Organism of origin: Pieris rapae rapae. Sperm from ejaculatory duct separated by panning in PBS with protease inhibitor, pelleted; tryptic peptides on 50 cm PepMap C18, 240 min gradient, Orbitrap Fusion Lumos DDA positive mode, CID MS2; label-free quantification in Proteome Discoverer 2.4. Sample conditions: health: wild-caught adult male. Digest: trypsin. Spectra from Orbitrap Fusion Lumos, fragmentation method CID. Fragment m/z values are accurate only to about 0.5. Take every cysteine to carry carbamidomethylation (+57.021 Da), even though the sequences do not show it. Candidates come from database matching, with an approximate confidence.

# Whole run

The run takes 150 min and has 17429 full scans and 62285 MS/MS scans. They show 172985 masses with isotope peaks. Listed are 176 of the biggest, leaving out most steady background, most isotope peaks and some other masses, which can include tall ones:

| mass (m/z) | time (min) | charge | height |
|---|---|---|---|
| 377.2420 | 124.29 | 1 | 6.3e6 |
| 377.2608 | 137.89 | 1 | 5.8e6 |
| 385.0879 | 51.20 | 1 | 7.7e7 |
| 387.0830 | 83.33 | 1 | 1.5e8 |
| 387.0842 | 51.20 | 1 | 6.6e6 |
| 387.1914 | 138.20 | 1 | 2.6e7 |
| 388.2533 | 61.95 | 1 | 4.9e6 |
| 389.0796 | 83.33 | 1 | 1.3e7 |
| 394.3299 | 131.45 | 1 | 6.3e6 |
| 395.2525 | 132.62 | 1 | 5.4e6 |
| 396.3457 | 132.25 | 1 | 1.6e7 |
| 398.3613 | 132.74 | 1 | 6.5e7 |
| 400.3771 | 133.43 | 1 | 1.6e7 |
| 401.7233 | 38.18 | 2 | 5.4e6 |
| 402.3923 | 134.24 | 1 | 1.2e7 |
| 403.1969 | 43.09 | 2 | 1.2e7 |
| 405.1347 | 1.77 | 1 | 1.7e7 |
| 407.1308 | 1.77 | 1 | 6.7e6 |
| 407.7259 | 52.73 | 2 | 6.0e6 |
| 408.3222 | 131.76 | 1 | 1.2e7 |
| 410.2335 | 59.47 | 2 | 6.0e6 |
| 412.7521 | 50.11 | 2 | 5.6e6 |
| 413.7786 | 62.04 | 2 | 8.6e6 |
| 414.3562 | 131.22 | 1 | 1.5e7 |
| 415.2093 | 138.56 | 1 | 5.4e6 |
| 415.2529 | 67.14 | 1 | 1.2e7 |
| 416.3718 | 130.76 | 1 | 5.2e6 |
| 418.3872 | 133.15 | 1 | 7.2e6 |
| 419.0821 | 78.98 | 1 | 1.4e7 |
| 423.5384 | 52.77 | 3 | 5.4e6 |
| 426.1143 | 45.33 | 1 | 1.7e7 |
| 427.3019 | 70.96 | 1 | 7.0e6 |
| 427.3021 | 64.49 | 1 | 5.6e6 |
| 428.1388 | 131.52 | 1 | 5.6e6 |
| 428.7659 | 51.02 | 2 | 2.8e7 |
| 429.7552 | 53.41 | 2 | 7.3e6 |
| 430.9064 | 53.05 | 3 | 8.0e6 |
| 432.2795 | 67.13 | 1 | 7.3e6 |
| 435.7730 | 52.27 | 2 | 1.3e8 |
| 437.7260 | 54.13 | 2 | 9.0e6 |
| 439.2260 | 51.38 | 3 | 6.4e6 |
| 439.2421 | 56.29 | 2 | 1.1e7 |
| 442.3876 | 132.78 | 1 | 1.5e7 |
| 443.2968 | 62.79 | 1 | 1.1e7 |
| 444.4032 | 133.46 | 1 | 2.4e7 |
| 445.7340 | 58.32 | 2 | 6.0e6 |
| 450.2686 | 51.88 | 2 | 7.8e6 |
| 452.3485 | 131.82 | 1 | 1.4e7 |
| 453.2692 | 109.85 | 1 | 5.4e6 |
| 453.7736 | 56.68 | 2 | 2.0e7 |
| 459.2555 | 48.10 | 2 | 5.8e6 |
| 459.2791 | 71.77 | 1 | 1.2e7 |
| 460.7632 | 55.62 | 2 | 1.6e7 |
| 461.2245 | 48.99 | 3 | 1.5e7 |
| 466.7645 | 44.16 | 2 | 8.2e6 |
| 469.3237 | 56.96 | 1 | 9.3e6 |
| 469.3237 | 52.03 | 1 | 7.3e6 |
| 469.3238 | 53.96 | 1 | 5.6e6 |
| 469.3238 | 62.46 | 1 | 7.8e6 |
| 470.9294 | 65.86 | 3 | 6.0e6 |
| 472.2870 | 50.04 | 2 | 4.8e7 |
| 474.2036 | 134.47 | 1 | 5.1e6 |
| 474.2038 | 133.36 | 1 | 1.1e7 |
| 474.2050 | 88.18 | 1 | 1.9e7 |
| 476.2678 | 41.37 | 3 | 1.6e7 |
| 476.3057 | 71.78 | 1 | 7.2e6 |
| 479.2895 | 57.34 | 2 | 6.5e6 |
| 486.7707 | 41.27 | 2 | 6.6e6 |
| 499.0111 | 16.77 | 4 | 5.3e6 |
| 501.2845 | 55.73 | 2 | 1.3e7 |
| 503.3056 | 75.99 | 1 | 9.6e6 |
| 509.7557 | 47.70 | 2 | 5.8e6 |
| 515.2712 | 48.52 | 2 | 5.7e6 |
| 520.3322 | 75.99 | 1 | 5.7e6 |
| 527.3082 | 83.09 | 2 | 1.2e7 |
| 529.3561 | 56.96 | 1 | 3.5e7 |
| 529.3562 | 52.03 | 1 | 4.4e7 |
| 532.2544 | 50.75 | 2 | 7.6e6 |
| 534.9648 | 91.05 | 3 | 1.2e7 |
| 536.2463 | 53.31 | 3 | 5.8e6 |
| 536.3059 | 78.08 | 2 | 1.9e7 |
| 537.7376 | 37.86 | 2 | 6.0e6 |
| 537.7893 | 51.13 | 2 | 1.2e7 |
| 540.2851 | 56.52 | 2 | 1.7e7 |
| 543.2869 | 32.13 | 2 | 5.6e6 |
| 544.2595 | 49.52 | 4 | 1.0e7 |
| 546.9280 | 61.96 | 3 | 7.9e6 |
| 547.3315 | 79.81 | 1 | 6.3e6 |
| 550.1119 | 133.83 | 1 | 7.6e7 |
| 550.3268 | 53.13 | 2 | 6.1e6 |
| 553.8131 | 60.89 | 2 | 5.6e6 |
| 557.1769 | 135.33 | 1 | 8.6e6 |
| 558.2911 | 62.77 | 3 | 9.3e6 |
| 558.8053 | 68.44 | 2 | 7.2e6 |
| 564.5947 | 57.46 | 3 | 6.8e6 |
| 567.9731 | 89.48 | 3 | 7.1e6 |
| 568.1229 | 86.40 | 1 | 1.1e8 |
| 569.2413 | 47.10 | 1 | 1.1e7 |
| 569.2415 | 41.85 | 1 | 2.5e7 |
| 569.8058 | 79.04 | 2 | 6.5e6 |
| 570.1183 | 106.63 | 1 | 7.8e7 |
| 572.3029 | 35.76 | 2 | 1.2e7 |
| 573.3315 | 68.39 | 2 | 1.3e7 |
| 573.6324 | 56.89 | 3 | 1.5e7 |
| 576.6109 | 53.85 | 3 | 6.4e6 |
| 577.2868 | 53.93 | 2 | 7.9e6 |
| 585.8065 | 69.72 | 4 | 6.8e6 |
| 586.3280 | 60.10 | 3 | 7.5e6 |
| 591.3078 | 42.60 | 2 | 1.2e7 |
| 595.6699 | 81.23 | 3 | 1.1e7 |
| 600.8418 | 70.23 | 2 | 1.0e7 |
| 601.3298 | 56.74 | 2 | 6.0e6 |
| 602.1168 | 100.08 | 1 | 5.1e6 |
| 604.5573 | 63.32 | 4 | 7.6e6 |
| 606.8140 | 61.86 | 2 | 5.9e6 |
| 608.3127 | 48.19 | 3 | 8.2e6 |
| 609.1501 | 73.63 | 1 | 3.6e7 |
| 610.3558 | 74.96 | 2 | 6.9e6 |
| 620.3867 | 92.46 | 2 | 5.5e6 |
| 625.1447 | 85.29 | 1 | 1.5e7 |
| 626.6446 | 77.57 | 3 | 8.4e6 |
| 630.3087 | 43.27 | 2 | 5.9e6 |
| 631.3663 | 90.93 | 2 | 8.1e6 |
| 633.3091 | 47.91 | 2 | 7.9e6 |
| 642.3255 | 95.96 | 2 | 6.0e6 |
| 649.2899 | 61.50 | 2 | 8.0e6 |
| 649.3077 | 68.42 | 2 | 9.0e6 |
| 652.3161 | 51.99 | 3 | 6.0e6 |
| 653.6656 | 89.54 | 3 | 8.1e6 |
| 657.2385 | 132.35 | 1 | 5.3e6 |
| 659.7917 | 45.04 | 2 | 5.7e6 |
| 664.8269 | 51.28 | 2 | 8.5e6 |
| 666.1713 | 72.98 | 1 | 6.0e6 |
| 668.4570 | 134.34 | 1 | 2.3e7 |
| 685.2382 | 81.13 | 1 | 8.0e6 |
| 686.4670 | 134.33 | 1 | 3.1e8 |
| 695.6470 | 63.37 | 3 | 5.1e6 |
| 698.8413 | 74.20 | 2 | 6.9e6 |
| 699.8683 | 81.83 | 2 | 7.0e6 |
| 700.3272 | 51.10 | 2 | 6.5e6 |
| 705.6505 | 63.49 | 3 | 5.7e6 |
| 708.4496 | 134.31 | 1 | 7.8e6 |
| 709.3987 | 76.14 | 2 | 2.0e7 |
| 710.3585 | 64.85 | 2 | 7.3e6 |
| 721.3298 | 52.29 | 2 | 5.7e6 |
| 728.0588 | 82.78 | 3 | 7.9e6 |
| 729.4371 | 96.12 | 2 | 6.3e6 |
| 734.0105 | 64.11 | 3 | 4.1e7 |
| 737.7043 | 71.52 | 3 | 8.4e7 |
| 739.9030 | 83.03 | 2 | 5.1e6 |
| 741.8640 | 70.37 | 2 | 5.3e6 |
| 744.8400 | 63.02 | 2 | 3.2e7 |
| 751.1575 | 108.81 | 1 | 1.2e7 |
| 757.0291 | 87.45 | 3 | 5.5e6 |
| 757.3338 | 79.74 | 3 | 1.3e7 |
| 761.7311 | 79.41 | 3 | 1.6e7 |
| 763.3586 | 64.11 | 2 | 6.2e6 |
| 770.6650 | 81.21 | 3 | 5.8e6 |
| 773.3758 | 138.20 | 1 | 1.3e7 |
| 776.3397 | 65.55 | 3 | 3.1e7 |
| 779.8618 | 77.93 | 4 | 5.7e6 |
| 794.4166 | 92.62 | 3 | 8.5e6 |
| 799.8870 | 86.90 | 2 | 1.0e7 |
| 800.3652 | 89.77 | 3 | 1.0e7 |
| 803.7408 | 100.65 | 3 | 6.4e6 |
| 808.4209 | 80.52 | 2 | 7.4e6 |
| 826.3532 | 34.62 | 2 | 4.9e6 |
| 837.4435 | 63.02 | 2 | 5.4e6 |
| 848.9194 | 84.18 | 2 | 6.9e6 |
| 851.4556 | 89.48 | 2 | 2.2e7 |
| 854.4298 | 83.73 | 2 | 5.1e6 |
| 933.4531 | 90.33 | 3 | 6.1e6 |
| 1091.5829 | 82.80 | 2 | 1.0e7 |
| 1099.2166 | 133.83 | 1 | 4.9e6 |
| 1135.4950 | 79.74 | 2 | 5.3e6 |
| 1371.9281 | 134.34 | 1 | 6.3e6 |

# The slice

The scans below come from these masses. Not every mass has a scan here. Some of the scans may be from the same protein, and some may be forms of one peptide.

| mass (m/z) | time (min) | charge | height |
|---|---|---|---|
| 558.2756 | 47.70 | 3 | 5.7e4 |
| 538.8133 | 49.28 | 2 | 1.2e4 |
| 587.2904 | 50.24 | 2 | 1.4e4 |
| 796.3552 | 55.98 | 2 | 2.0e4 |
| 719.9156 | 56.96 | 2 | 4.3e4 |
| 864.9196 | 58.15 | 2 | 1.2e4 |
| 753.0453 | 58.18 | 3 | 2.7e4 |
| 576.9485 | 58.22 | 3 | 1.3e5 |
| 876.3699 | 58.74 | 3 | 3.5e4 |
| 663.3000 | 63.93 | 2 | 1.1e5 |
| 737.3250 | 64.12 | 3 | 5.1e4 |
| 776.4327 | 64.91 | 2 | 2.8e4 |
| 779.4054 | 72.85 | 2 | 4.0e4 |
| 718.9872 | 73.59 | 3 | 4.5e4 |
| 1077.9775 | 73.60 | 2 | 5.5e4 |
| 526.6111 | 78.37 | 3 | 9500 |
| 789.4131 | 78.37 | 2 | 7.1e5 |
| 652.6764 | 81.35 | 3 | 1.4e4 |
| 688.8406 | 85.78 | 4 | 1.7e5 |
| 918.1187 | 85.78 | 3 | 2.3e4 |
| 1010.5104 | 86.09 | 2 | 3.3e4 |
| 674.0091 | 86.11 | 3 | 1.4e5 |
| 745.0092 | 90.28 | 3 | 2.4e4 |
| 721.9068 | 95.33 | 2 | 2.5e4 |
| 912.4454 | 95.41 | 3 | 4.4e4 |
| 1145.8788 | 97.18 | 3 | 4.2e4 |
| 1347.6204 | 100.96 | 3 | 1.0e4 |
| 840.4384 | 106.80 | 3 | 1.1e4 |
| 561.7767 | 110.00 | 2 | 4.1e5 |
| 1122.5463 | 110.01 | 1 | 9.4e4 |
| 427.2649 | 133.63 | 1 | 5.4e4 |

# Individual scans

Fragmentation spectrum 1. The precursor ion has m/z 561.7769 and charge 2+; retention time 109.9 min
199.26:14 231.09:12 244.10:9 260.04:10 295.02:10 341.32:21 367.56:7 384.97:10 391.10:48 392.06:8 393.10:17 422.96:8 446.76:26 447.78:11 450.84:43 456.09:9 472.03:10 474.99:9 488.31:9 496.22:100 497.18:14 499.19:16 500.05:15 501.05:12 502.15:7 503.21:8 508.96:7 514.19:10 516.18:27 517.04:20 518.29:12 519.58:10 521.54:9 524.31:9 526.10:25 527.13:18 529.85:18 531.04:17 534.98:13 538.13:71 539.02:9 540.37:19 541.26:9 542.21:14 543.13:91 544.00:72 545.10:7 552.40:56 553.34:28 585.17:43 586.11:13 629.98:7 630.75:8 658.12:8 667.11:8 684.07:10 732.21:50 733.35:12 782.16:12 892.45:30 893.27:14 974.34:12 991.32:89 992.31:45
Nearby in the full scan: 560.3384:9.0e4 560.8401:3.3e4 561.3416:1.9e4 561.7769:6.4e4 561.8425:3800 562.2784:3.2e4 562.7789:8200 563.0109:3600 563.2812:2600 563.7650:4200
Possible peptides:
1. NLLDEFCVL [0.99]
From: 2-oxoglutarate dehydrogenase complex component E1 (PIBRA_LOCUS3741, A0A9P0TC61, Pieris brassicae)
Fragment assignments:
231.09 → y2
391.10 → y3
392.06 → y3 isotope
456.09 → b4
538.13 → y4
539.02 → y4 isotope
552.40 → prec-H2O++
585.17 → b5
586.11 → b5 isotope
667.11 → y5
732.21 → b6
733.35 → b6 isotope
782.16 → y6
974.34 → b8-NH3
991.32 → b8
992.31 → b8 isotope

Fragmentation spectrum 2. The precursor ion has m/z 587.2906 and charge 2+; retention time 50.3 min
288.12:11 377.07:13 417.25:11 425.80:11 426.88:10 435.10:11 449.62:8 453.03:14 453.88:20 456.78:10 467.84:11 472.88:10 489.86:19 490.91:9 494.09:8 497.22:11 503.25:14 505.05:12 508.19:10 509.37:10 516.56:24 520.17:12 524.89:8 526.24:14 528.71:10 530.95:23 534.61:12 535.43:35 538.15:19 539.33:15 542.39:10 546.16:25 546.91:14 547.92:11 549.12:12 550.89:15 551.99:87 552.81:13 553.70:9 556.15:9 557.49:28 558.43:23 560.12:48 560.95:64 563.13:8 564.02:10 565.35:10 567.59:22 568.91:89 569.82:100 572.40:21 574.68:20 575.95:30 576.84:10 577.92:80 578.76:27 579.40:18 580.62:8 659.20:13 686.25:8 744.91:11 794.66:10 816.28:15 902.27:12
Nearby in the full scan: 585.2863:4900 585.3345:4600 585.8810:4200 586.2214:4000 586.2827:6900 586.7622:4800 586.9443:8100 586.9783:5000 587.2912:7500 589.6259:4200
Possible peptides:
1. AAEDGAIEEIR [0.99]
From: Dynein regulatory complex protein 1 (PMACD_LOCUS9464, A0A821TQC2, Pieris macdunnoughi)
Fragment assignments:
288.12 → y2
417.25 → y3
497.22 → b6-H2O
546.16 → y4
551.99 → y10++
577.92 → prec-H2O++
659.20 → y5
902.27 → y8

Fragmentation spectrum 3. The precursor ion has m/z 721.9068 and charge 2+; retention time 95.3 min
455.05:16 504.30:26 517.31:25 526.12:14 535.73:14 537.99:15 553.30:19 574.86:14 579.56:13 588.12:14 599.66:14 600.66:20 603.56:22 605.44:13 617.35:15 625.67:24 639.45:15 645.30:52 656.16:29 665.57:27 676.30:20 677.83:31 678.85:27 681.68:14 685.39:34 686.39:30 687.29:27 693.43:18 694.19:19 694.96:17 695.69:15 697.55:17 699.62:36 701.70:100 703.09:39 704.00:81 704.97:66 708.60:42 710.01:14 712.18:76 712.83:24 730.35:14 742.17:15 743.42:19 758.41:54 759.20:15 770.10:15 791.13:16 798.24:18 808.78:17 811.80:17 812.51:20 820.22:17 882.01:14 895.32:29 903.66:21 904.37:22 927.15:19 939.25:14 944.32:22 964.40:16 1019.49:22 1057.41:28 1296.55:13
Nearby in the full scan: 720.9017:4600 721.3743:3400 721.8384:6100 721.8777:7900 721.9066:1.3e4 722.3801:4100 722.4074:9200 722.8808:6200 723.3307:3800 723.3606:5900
Possible peptides:
1. IELESLIQELQK [0.90]
From: Dynein regulatory complex protein 1 (PMACD_LOCUS9464, A0A821TQC2, Pieris macdunnoughi)
Fragment assignments:
517.31 → y4
645.30 → y5
665.57 → y11++
685.39 → b6
712.83 → prec-H2O++
758.41 → y6
1296.55 → b11

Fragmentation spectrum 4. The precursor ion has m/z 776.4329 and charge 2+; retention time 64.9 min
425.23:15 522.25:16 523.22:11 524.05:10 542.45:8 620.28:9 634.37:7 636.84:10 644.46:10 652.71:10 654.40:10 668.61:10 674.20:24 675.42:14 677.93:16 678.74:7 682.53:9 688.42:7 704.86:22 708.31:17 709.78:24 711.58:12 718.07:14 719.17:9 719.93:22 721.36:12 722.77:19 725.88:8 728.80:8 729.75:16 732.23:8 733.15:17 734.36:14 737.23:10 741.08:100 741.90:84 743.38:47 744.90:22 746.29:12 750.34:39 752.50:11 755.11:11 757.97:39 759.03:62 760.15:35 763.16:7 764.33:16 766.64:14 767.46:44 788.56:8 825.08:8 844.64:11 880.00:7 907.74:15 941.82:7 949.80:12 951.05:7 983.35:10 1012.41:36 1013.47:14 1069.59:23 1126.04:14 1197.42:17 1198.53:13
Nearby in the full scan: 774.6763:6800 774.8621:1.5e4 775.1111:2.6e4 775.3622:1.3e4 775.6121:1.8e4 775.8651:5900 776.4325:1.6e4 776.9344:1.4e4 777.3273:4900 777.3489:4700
Possible peptides:
1. LGALGAGPAAVGAAAAASR [0.90]
From: Coatomer subunit epsilon (PIBRA_LOCUS3838, A0A9P0TCD0, Pieris brassicae)
Fragment assignments:
522.25 → b7-H2O
674.20 → y8
708.31 → b9
719.93 → y18++
767.46 → prec-H2O++
1012.41 → y12
1013.47 → y12 isotope
1069.59 → y13
1197.42 → y15
1198.53 → y15 isotope

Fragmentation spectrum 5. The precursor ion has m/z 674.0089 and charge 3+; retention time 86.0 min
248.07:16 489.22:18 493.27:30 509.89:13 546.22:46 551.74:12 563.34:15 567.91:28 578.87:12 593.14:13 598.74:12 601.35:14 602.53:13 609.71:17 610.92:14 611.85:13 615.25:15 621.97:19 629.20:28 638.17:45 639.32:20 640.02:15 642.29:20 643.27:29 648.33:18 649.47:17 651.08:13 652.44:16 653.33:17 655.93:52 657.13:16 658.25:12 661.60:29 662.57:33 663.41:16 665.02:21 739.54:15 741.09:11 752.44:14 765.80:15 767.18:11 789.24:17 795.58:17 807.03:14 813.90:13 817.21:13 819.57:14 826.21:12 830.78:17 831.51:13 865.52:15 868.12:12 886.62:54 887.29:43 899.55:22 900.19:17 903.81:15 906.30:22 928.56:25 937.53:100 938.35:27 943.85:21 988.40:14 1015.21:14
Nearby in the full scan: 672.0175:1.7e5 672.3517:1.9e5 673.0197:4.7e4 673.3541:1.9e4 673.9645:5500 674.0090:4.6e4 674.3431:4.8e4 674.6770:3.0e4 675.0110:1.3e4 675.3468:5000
Possible peptides:
1. VNQWTSAVVESCLGQLTK [0.99]
From: Dynein light chain (PIBRA_LOCUS4683, A0A9P0XAC2, Pieris brassicae)
Fragment assignments:
248.07 → y2
489.22 → y4
493.27 → b9++
546.22 → y5
567.91 → y10++
601.35 → b11++
629.20 → b5
642.29 → y6-NH3
886.62 → b16++
903.81 → y16++
906.30 → y8
928.56 → b17-H2O++
937.53 → b17++

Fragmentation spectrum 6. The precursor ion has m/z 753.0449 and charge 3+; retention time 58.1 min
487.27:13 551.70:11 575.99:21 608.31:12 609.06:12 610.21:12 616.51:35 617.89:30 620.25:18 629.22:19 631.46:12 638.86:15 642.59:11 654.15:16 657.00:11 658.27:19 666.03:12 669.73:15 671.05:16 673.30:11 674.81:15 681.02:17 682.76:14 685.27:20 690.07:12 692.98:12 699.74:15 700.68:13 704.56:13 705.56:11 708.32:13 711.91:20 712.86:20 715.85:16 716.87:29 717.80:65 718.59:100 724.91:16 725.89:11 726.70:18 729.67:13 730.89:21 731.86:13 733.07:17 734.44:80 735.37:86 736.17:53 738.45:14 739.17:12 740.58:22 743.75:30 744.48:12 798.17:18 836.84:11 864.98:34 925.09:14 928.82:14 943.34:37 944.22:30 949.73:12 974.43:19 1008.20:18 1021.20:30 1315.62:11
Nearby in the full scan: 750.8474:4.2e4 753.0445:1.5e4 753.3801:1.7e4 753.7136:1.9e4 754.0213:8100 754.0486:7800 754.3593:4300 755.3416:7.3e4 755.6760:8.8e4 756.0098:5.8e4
Possible peptides:
1. SEIAKYPNAQLVWSQEEHK [0.90]
From: 2-oxoglutarate dehydrogenase complex component E1 (PIBRA_LOCUS3741, A0A9P0TC61, Pieris brassicae)
Fragment assignments:
551.70 → b10++
608.31 → b11++
642.59 → y10++
864.98 → y14++
943.34 → y7
974.43 → b9
1021.20 → y17++

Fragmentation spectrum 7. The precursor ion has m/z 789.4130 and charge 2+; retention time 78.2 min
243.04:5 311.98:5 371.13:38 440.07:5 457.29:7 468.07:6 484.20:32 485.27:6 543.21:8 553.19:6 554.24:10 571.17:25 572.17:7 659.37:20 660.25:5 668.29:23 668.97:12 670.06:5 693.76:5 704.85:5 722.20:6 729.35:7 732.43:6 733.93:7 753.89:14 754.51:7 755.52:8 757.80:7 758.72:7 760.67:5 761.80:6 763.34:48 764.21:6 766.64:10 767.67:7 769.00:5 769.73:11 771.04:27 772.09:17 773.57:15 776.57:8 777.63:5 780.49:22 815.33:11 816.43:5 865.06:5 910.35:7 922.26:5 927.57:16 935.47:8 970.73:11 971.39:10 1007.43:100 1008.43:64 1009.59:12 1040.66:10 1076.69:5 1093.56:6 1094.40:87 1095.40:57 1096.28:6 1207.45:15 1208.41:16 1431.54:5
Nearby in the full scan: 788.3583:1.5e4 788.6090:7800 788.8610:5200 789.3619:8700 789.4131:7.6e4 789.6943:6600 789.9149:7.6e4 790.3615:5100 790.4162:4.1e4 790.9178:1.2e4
Possible peptides:
1. LEQISPFPYDQLK [0.99]
From: 2-oxoglutarate dehydrogenase complex component E1 (PIBRA_LOCUS3741, A0A9P0TC61, Pieris brassicae)
Fragment assignments:
371.13 → b3
484.20 → b4
543.21 → a5
553.19 → b5-H2O
554.24 → b5-NH3
571.17 → b5
572.17 → b5 isotope
659.37 → y11-H2O++
668.29 → b6
763.34 → y6
764.21 → y6 isotope
780.49 → prec-H2O++
815.33 → b7
816.43 → b7 isotope
910.35 → y7
1007.43 → y8
1008.43 → y8 isotope
1094.40 → y9
1095.40 → y9 isotope
1207.45 → y10
1431.54 → b12

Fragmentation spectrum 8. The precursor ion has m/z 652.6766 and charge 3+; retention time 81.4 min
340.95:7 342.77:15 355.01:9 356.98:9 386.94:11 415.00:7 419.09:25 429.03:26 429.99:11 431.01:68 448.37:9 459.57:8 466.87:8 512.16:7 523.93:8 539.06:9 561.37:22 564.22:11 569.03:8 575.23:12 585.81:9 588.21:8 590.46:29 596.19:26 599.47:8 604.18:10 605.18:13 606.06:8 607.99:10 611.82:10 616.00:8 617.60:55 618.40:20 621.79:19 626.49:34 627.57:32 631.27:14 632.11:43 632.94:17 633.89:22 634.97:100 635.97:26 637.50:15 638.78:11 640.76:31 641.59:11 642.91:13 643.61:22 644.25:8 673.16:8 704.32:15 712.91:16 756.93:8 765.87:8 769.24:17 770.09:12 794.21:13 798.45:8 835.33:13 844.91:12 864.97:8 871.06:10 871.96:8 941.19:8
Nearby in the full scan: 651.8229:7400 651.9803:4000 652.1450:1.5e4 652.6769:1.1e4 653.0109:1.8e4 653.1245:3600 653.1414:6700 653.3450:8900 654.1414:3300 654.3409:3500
Possible peptides: no peptide assigned

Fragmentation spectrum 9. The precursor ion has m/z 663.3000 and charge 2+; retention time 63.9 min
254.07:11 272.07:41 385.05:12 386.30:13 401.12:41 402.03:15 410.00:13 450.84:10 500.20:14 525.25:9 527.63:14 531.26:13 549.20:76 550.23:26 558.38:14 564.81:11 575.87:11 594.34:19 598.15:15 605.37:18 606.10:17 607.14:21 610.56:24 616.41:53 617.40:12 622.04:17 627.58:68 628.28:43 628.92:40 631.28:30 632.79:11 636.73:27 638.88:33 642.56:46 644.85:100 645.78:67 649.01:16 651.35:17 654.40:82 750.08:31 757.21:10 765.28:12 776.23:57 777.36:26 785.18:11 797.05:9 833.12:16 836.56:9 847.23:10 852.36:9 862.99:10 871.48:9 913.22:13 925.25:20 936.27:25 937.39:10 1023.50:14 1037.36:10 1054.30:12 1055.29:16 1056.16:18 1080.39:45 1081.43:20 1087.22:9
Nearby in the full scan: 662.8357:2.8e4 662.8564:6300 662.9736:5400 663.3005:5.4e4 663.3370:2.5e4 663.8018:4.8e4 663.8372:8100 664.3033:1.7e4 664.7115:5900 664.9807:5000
Possible peptides:
1. NMGSWSYVEPR [0.99]
From: 2-oxoglutarate dehydrogenase complex component E1 (PIBRA_LOCUS3741, A0A9P0TC61, Pieris brassicae)
Fragment assignments:
254.07 → y2-H2O
272.07 → y2
401.12 → y3
402.03 → y3 isotope
500.20 → y4
654.40 → prec-H2O++
750.08 → y6
925.25 → b8
936.27 → y7
937.39 → y7 isotope
1023.50 → y8
1037.36 → b9-NH3
1054.30 → b9
1080.39 → y9
1081.43 → y9 isotope

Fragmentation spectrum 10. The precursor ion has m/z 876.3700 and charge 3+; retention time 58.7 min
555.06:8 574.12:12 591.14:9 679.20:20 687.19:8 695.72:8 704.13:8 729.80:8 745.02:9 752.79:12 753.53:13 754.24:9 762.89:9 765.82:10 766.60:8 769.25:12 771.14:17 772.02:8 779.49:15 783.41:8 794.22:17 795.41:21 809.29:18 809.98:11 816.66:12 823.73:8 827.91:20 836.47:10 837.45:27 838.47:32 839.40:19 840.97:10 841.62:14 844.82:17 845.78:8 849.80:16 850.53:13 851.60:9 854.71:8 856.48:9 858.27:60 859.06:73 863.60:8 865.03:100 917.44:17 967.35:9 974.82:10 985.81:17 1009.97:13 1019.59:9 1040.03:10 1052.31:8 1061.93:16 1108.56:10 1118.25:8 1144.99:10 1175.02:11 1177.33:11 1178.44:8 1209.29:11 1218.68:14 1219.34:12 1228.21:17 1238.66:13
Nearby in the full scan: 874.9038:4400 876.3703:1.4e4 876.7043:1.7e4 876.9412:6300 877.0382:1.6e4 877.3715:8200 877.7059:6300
Possible peptides:
1. NGAGLHTASSCFWDNNTDGSCTVR [0.90]
From: Dynein light chain (PIBRA_LOCUS4683, A0A9P0XAC2, Pieris brassicae)
Fragment assignments:
679.20 → y6
752.79 → b14++
794.22 → y7
809.29 → b9
809.98 → b15++
838.47 → y23+++
917.44 → b17++
974.82 → b18++
1177.33 → b22++

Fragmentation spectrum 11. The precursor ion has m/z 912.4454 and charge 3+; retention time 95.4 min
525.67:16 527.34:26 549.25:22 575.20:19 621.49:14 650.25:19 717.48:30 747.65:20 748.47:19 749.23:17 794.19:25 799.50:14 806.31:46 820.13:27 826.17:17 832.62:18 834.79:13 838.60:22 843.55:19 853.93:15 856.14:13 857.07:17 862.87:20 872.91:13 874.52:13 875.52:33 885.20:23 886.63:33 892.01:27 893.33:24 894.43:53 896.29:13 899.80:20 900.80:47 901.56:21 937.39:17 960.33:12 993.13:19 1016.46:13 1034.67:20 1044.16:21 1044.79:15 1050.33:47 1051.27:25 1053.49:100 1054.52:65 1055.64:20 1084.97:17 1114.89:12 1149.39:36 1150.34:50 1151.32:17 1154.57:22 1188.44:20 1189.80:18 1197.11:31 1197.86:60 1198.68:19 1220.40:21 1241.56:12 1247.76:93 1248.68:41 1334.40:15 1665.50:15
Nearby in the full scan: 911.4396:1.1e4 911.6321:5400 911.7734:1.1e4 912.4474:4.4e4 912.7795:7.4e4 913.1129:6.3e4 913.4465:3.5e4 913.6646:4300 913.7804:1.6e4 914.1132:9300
Possible peptides:
1. (-17.03)-QLHDCNWIVANCSTPASLFHILR [0.90]
From: 2-oxoglutarate dehydrogenase complex component E1 (PIBRA_LOCUS3741, A0A9P0TC61, Pieris brassicae)
Fragment assignments:
525.67 → b8++
527.34 → y9++
575.20 → b9++
621.49 → y11++
794.19 → y14++
843.55 → y15++
875.52 → y22+++
899.80 → y16++
937.39 → b7
960.33 → b17-H2O++
993.13 → y17++
1050.33 → b8
1051.27 → b8 isotope
1053.49 → y9
1054.52 → y9 isotope
1149.39 → b9
1154.57 → y10
1220.40 → b10
1241.56 → y11
1334.40 → b11

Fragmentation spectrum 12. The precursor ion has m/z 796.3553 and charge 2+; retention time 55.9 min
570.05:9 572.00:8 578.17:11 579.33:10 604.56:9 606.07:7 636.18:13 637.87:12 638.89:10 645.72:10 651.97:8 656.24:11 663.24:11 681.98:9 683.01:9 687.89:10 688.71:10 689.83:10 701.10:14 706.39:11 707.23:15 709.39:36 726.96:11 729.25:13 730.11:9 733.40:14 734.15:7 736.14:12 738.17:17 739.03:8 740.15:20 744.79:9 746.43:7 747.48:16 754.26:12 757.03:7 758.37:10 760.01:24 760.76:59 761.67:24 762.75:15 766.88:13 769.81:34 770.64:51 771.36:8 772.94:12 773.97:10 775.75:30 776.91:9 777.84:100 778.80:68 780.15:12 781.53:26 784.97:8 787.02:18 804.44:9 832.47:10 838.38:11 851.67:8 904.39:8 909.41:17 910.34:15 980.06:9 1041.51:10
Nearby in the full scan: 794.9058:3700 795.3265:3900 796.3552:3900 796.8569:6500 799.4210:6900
Possible peptides:
1. SSFDDMAEGTTFKR [0.70]
From: 2-oxoglutarate dehydrogenase complex component E1 (PIBRA_LOCUS3741, A0A9P0TC61, Pieris brassicae), if the peptide is right
Fragment assignments:
709.39 → y6
754.26 → b7
838.38 → y7
909.41 → y8
1041.51 → b10

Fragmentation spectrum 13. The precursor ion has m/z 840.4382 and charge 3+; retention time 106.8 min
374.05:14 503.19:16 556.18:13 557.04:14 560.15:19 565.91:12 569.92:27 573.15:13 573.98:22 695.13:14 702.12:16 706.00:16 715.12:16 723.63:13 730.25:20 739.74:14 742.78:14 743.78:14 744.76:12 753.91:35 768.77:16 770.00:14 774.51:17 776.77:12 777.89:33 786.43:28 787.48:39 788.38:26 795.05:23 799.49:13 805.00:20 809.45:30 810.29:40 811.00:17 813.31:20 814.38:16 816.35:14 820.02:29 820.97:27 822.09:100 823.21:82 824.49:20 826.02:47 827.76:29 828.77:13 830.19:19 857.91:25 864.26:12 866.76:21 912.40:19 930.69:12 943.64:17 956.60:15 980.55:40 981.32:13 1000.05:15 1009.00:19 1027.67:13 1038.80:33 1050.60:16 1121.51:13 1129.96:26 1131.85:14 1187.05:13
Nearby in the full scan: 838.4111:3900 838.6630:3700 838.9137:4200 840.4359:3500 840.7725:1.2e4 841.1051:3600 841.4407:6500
Possible peptides:
1. LISVIGDEDTCVGFLLGGIGEINK [0.90]
From: V-type proton ATPase subunit F (PIBRA_LOCUS12180, A0A9P0TQ06, Pieris brassicae)
Fragment assignments:
503.19 → y4
560.15 → y5
753.91 → b14++
787.48 → y8
809.45 → b8-H2O
810.29 → b15++
980.55 → b19++
1009.00 → b20++
1187.05 → b23++

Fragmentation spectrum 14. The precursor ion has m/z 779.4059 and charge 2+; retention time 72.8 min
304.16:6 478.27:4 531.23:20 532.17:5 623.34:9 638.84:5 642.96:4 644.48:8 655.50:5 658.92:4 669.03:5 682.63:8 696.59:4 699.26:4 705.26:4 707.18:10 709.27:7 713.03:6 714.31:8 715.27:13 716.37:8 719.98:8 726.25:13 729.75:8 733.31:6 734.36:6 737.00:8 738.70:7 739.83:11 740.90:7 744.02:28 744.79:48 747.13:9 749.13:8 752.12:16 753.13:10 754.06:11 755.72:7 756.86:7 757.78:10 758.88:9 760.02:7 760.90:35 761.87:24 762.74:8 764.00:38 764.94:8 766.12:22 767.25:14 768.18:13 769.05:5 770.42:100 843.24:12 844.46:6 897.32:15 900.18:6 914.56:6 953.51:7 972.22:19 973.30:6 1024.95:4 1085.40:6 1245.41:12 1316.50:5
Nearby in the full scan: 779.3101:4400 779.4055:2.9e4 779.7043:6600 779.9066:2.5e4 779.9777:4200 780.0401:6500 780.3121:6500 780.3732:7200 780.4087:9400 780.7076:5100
Possible peptides:
1. QLACIEQAINIER [0.99]
From: Dynein regulatory complex protein 1 (PMACD_LOCUS9464, A0A821TQC2, Pieris macdunnoughi)
Fragment assignments:
304.16 → y2
531.23 → y4
532.17 → y4 isotope
623.34 → y10++
644.48 → y5
658.92 → y11++
715.27 → y6 or b6
770.42 → prec-H2O++
843.24 → y7 or b7
897.32 → b8-NH3
972.22 → y8
973.30 → y8 isotope
1085.40 → y9
1245.41 → y10
1316.50 → y11

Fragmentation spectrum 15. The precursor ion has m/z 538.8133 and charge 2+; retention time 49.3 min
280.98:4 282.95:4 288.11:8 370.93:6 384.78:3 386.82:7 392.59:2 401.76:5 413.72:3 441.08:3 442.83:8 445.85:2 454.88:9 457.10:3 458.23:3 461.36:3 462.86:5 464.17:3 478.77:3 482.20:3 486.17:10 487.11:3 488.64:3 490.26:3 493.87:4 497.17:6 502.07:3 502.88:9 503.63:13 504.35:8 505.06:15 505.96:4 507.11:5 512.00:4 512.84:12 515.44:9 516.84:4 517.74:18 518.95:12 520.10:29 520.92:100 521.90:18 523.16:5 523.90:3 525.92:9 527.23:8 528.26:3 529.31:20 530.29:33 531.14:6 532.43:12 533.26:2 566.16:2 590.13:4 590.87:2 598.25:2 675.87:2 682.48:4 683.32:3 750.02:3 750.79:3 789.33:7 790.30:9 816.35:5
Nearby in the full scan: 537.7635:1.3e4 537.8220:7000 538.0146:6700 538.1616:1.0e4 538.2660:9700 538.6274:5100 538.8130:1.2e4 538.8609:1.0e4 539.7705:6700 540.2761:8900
Possible peptides:
1. RVDGTFLLR [0.90]
From: Protein vav (PIBRA_LOCUS11257, A0A9P0TTL2, Pieris brassicae)
Fragment assignments:
288.11 → y2
529.31 → b5
789.33 → b7

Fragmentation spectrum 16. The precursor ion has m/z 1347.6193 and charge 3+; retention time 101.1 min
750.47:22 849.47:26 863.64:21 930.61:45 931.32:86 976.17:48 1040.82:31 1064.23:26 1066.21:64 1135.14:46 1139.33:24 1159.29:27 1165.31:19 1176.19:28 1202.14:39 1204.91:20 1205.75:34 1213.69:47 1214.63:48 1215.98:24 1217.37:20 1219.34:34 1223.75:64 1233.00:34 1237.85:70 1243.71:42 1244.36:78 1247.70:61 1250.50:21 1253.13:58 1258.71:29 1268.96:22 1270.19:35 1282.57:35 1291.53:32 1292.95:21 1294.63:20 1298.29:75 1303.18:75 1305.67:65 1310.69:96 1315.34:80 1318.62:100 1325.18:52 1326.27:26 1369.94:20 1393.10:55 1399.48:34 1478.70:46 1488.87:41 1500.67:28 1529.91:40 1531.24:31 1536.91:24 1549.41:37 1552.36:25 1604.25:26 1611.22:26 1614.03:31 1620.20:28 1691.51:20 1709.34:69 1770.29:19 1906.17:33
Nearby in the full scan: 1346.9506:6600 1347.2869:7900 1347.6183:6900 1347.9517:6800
Possible peptides:
1. LGLGIDEDEPIQIEEASVGDVPPLEGEADDASRMEEVD with an M+2 precursor [0.70]
From: Heat shock protein 83 (Hsp90, A0A8B0RM57, Pieris rapae), if the peptide is right
Fragment assignments:
930.61 → y17++
1040.82 → b20++
1066.21 → y20++
1139.33 → b22++
1159.29 → y22++
1244.36 → b24++
1250.50 → y24-NH3++ or y24-H2O++
1500.67 → y28++
1549.41 → y29++
1552.36 → b30++ or y14
1614.03 → y30++
1709.34 → b33++

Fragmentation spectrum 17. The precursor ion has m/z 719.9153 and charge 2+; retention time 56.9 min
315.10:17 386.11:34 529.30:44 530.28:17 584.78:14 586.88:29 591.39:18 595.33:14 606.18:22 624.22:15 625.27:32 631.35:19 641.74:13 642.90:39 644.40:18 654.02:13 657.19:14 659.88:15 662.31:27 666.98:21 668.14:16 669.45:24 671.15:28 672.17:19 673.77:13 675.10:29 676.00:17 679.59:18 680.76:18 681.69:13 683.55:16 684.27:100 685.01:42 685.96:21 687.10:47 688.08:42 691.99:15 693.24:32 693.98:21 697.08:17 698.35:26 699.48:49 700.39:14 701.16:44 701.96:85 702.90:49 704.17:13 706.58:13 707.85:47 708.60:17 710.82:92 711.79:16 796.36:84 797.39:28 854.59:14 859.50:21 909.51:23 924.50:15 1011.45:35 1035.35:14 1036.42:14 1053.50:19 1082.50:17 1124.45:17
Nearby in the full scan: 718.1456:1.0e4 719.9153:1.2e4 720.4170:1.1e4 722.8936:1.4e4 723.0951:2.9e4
Possible peptides:
1. GVTVASQPTLVAPAK [0.99]
From: Dynein regulatory complex protein 1 (PMACD_LOCUS9464, A0A821TQC2, Pieris macdunnoughi)
Fragment assignments:
315.10 → y3
386.11 → y4
591.39 → y12++
641.74 → y13++
699.48 → y7
700.39 → y7 isotope
710.82 → prec-H2O++
796.36 → y8
797.39 → y8 isotope
924.50 → y9
1011.45 → y10
1053.50 → b11
1082.50 → y11
1124.45 → b12

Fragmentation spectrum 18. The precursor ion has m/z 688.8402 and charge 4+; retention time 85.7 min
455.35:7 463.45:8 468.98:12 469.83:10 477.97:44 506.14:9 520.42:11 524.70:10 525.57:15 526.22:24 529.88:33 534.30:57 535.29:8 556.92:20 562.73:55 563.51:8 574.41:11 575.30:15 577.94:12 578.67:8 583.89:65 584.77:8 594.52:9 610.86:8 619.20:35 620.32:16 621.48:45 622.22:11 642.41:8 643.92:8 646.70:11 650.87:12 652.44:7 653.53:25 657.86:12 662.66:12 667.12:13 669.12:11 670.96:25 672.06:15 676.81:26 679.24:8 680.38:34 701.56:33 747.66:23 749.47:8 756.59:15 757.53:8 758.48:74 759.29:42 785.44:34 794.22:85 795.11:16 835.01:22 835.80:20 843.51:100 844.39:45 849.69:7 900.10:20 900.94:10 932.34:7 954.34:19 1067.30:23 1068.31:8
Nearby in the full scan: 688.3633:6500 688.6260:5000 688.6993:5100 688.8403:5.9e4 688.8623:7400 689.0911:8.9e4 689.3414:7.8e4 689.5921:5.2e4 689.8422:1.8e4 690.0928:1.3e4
Against scan 11, the neutral mass is about 17.02 Da heavier. Shared peaks include that scan's y11++, y14++, y15++ and y16++. Shifted by that mass, divided by the ion's charge: that scan's b7 to 954.34, b8 to 1067.30, b8++ to 534.30, b9++ to 583.89.
Possible peptides:
1. QLHDCNWIVANCSTPASLFHILR [0.90]
From: 2-oxoglutarate dehydrogenase complex component E1 (PIBRA_LOCUS3741, A0A9P0TC61, Pieris brassicae)
Fragment assignments:
477.97 → b7++
506.14 → y13+++
520.42 → y4-H2O
529.88 → y14+++
534.30 → b8++
562.73 → y15+++
577.94 → y10++
583.89 → b9++
619.20 → b10++
621.48 → y11++
701.56 → y12++
756.59 → b12++
758.48 → y13++
794.22 → y14++
843.51 → y15++
900.10 → y16++
954.34 → b7
1067.30 → b8
1068.31 → b8 isotope

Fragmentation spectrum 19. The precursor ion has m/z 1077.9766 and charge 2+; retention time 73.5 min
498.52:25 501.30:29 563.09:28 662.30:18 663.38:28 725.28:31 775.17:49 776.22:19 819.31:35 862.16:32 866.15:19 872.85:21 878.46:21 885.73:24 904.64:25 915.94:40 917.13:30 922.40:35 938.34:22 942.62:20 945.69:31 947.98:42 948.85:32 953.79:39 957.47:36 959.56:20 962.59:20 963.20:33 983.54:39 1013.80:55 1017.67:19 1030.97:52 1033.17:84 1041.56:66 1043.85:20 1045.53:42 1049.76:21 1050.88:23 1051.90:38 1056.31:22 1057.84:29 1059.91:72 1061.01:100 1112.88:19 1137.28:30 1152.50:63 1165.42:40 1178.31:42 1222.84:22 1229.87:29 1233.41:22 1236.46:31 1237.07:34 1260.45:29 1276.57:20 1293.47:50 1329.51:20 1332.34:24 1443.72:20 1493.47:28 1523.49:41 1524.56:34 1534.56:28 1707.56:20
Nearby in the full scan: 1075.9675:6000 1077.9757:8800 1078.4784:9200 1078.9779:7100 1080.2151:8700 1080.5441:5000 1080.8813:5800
Possible peptides:
1. ECNDLTEENQFIVDDVSK [0.99]
From: Dynein light chain (PIBRA_LOCUS4683, A0A9P0XAC2, Pieris brassicae)
Fragment assignments:
563.09 → y5
662.30 → y6
775.17 → y7
776.22 → y7 isotope
862.16 → b7
922.40 → y8
1013.80 → y17++
1233.41 → b10
1293.47 → y11
1493.47 → b12
1523.49 → y13
1524.56 → y13 isotope
1707.56 → b14

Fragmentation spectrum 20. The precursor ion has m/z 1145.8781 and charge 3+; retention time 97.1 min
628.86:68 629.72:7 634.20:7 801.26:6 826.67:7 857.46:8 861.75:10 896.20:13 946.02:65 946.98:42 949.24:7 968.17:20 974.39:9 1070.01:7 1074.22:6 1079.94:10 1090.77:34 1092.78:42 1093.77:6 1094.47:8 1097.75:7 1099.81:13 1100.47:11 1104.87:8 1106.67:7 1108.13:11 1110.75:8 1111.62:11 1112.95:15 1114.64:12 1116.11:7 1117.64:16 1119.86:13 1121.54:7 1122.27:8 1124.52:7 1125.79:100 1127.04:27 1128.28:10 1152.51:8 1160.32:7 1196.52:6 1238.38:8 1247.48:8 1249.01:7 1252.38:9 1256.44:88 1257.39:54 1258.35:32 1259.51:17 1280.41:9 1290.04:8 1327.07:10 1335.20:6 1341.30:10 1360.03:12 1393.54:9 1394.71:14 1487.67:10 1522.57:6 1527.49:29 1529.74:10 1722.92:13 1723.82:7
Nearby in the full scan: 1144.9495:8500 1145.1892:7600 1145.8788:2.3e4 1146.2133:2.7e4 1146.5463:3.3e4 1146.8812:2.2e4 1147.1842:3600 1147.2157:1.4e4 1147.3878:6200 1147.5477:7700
Possible peptides:
1. LGLGIDEDEPIQIEEASVGDVPPLEGEADDASR [0.90]
From: Heat shock protein 83 (Hsp90, A0A8B0RM57, Pieris rapae)
Fragment assignments:
628.86 → y12++
634.20 → y6
857.46 → y17++
861.75 → b16++
946.02 → b18-H2O++
949.24 → y9
974.39 → b19-H2O++
1090.77 → b21++
1124.52 → a11
1152.51 → b11
1247.48 → y24++
1256.44 → y12
1257.39 → y12 isotope
1280.41 → b12
1393.54 → b13
1522.57 → b14
1527.49 → y15
1722.92 → b16
1723.82 → b16 isotope

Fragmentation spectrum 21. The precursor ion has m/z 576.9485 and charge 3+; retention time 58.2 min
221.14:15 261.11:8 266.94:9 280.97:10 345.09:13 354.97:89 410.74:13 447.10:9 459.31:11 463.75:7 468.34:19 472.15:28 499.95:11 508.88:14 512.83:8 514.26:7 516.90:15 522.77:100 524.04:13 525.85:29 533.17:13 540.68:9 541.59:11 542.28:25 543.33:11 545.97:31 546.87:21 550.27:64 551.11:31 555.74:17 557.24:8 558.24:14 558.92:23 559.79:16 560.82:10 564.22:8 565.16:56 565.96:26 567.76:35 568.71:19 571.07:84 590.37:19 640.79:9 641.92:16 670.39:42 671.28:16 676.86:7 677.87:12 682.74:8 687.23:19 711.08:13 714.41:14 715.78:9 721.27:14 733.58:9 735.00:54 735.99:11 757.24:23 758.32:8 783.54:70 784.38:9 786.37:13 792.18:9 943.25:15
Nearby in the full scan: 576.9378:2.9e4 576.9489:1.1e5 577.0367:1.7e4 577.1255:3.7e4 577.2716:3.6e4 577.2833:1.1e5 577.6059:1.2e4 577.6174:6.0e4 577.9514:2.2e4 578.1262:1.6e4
Possible peptides:
1. YPNAQLVWSQEEHK [0.99]
From: 2-oxoglutarate dehydrogenase complex component E1 (PIBRA_LOCUS3741, A0A9P0TC61, Pieris brassicae)
Fragment assignments:
261.11 → b2
472.15 → y7++
512.83 → y8-H2O++
522.77 → y13+++
542.28 → y4
543.33 → y4 isotope
557.24 → b5-NH3
571.07 → prec-H2O+++
670.39 → y5
671.28 → y5 isotope
677.87 → y11++
687.23 → b6
735.00 → y12++
757.24 → y6
758.32 → y6 isotope
783.54 → y13++
786.37 → b7
792.18 → b13++
943.25 → y7

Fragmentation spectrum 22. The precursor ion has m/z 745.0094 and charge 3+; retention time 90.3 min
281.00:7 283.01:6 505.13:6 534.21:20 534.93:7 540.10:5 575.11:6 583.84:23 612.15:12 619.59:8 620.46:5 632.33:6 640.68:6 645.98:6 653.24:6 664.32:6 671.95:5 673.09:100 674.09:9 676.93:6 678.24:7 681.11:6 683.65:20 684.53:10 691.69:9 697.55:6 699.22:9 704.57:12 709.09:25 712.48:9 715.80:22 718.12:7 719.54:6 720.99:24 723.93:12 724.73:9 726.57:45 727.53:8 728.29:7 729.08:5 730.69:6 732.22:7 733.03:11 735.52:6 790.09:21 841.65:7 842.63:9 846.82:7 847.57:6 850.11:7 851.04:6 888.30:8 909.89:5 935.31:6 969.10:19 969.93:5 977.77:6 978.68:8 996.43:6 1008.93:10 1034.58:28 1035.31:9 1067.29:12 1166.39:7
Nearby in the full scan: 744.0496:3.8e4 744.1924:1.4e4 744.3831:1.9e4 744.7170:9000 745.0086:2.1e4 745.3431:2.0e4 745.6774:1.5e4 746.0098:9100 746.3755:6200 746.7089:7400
Possible peptides: not identified

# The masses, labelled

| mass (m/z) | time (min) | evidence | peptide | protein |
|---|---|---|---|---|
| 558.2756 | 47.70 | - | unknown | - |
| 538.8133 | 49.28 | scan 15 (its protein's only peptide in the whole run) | RVDGTFLLR | Protein vav (A0A9P0TTL2) (rests on one peptide) |
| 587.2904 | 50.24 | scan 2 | AAEDGAIEEIR | Dynein regulatory complex protein 1 (A0A821TQC2) |
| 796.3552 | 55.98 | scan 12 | SSFDDMAEGTTFKR (uncertain) | 2-oxoglutarate dehydrogenase complex component E1 (A0A9P0TC61), if the peptide is right |
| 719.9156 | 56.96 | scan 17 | GVTVASQPTLVAPAK | Dynein regulatory complex protein 1 (A0A821TQC2) |
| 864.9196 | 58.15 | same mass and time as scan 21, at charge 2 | YPNAQLVWSQEEHK | 2-oxoglutarate dehydrogenase complex component E1 (A0A9P0TC61) |
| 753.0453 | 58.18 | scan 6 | SEIAKYPNAQLVWSQEEHK | 2-oxoglutarate dehydrogenase complex component E1 (A0A9P0TC61) |
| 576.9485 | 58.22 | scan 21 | YPNAQLVWSQEEHK | 2-oxoglutarate dehydrogenase complex component E1 (A0A9P0TC61) |
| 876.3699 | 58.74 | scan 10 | NGAGLHTASSCFWDNNTDGSCTVR | Dynein light chain (A0A9P0XAC2) |
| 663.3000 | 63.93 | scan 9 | NMGSWSYVEPR | 2-oxoglutarate dehydrogenase complex component E1 (A0A9P0TC61) |
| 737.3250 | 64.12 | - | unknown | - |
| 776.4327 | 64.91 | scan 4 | LGALGAGPAAVGAAAAASR | Coatomer subunit epsilon (A0A9P0TCD0) |
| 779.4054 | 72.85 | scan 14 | QLACIEQAINIER | Dynein regulatory complex protein 1 (A0A821TQC2) |
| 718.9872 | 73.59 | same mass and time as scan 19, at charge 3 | ECNDLTEENQFIVDDVSK | Dynein light chain (A0A9P0XAC2) |
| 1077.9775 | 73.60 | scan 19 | ECNDLTEENQFIVDDVSK | Dynein light chain (A0A9P0XAC2) |
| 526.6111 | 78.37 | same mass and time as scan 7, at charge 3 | LEQISPFPYDQLK | 2-oxoglutarate dehydrogenase complex component E1 (A0A9P0TC61) |
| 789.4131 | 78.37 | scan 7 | LEQISPFPYDQLK | 2-oxoglutarate dehydrogenase complex component E1 (A0A9P0TC61) |
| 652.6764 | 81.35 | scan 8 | unknown | - |
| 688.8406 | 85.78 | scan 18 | QLHDCNWIVANCSTPASLFHILR | 2-oxoglutarate dehydrogenase complex component E1 (A0A9P0TC61) |
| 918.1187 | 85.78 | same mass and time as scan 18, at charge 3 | QLHDCNWIVANCSTPASLFHILR | 2-oxoglutarate dehydrogenase complex component E1 (A0A9P0TC61) |
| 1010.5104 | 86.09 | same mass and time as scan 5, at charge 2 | VNQWTSAVVESCLGQLTK | Dynein light chain (A0A9P0XAC2) |
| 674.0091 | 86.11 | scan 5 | VNQWTSAVVESCLGQLTK | Dynein light chain (A0A9P0XAC2) |
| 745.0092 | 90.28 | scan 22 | unknown | - |
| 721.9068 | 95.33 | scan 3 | IELESLIQELQK | Dynein regulatory complex protein 1 (A0A821TQC2) |
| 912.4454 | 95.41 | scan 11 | (-17.03)-QLHDCNWIVANCSTPASLFHILR | 2-oxoglutarate dehydrogenase complex component E1 (A0A9P0TC61) |
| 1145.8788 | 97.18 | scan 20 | LGLGIDEDEPIQIEEASVGDVPPLEGEADDASR | Hsp90 |
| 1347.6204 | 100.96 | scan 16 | LGLGIDEDEPIQIEEASVGDVPPLEGEADDASRMEEVD with an M+2 precursor (uncertain) | Hsp90, if the peptide is right |
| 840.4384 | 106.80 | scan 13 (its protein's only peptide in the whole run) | LISVIGDEDTCVGFLLGGIGEINK | V-type proton ATPase subunit F (A0A9P0TQ06) (rests on one peptide) |
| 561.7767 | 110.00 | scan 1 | NLLDEFCVL | 2-oxoglutarate dehydrogenase complex component E1 (A0A9P0TC61) |
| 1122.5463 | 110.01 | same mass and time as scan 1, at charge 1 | NLLDEFCVL | 2-oxoglutarate dehydrogenase complex component E1 (A0A9P0TC61) |
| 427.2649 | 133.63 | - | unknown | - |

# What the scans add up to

- Scans 1, 6, 7, 9, 11, 18 and 21: 6 peptides of 2-oxoglutarate dehydrogenase complex component E1 (PIBRA_LOCUS3741, A0A9P0TC61, Pieris brassicae). These scans cover residues 827-849, 936-978 and 1046-1054 of its 1054 residues. Scan 12 may belong here too.
- Scans 2, 3, 14 and 17: 4 peptides of Dynein regulatory complex protein 1 (PMACD_LOCUS9464, A0A821TQC2, Pieris macdunnoughi). These scans cover residues 213-225, 281-292, 350-360 and 646-660 of its 818 residues.
- Scans 5, 10 and 19: 3 peptides of Dynein light chain (PIBRA_LOCUS4683, A0A9P0XAC2, Pieris brassicae). These scans cover residues 5-22, 42-59 and 76-99 of its 116 residues.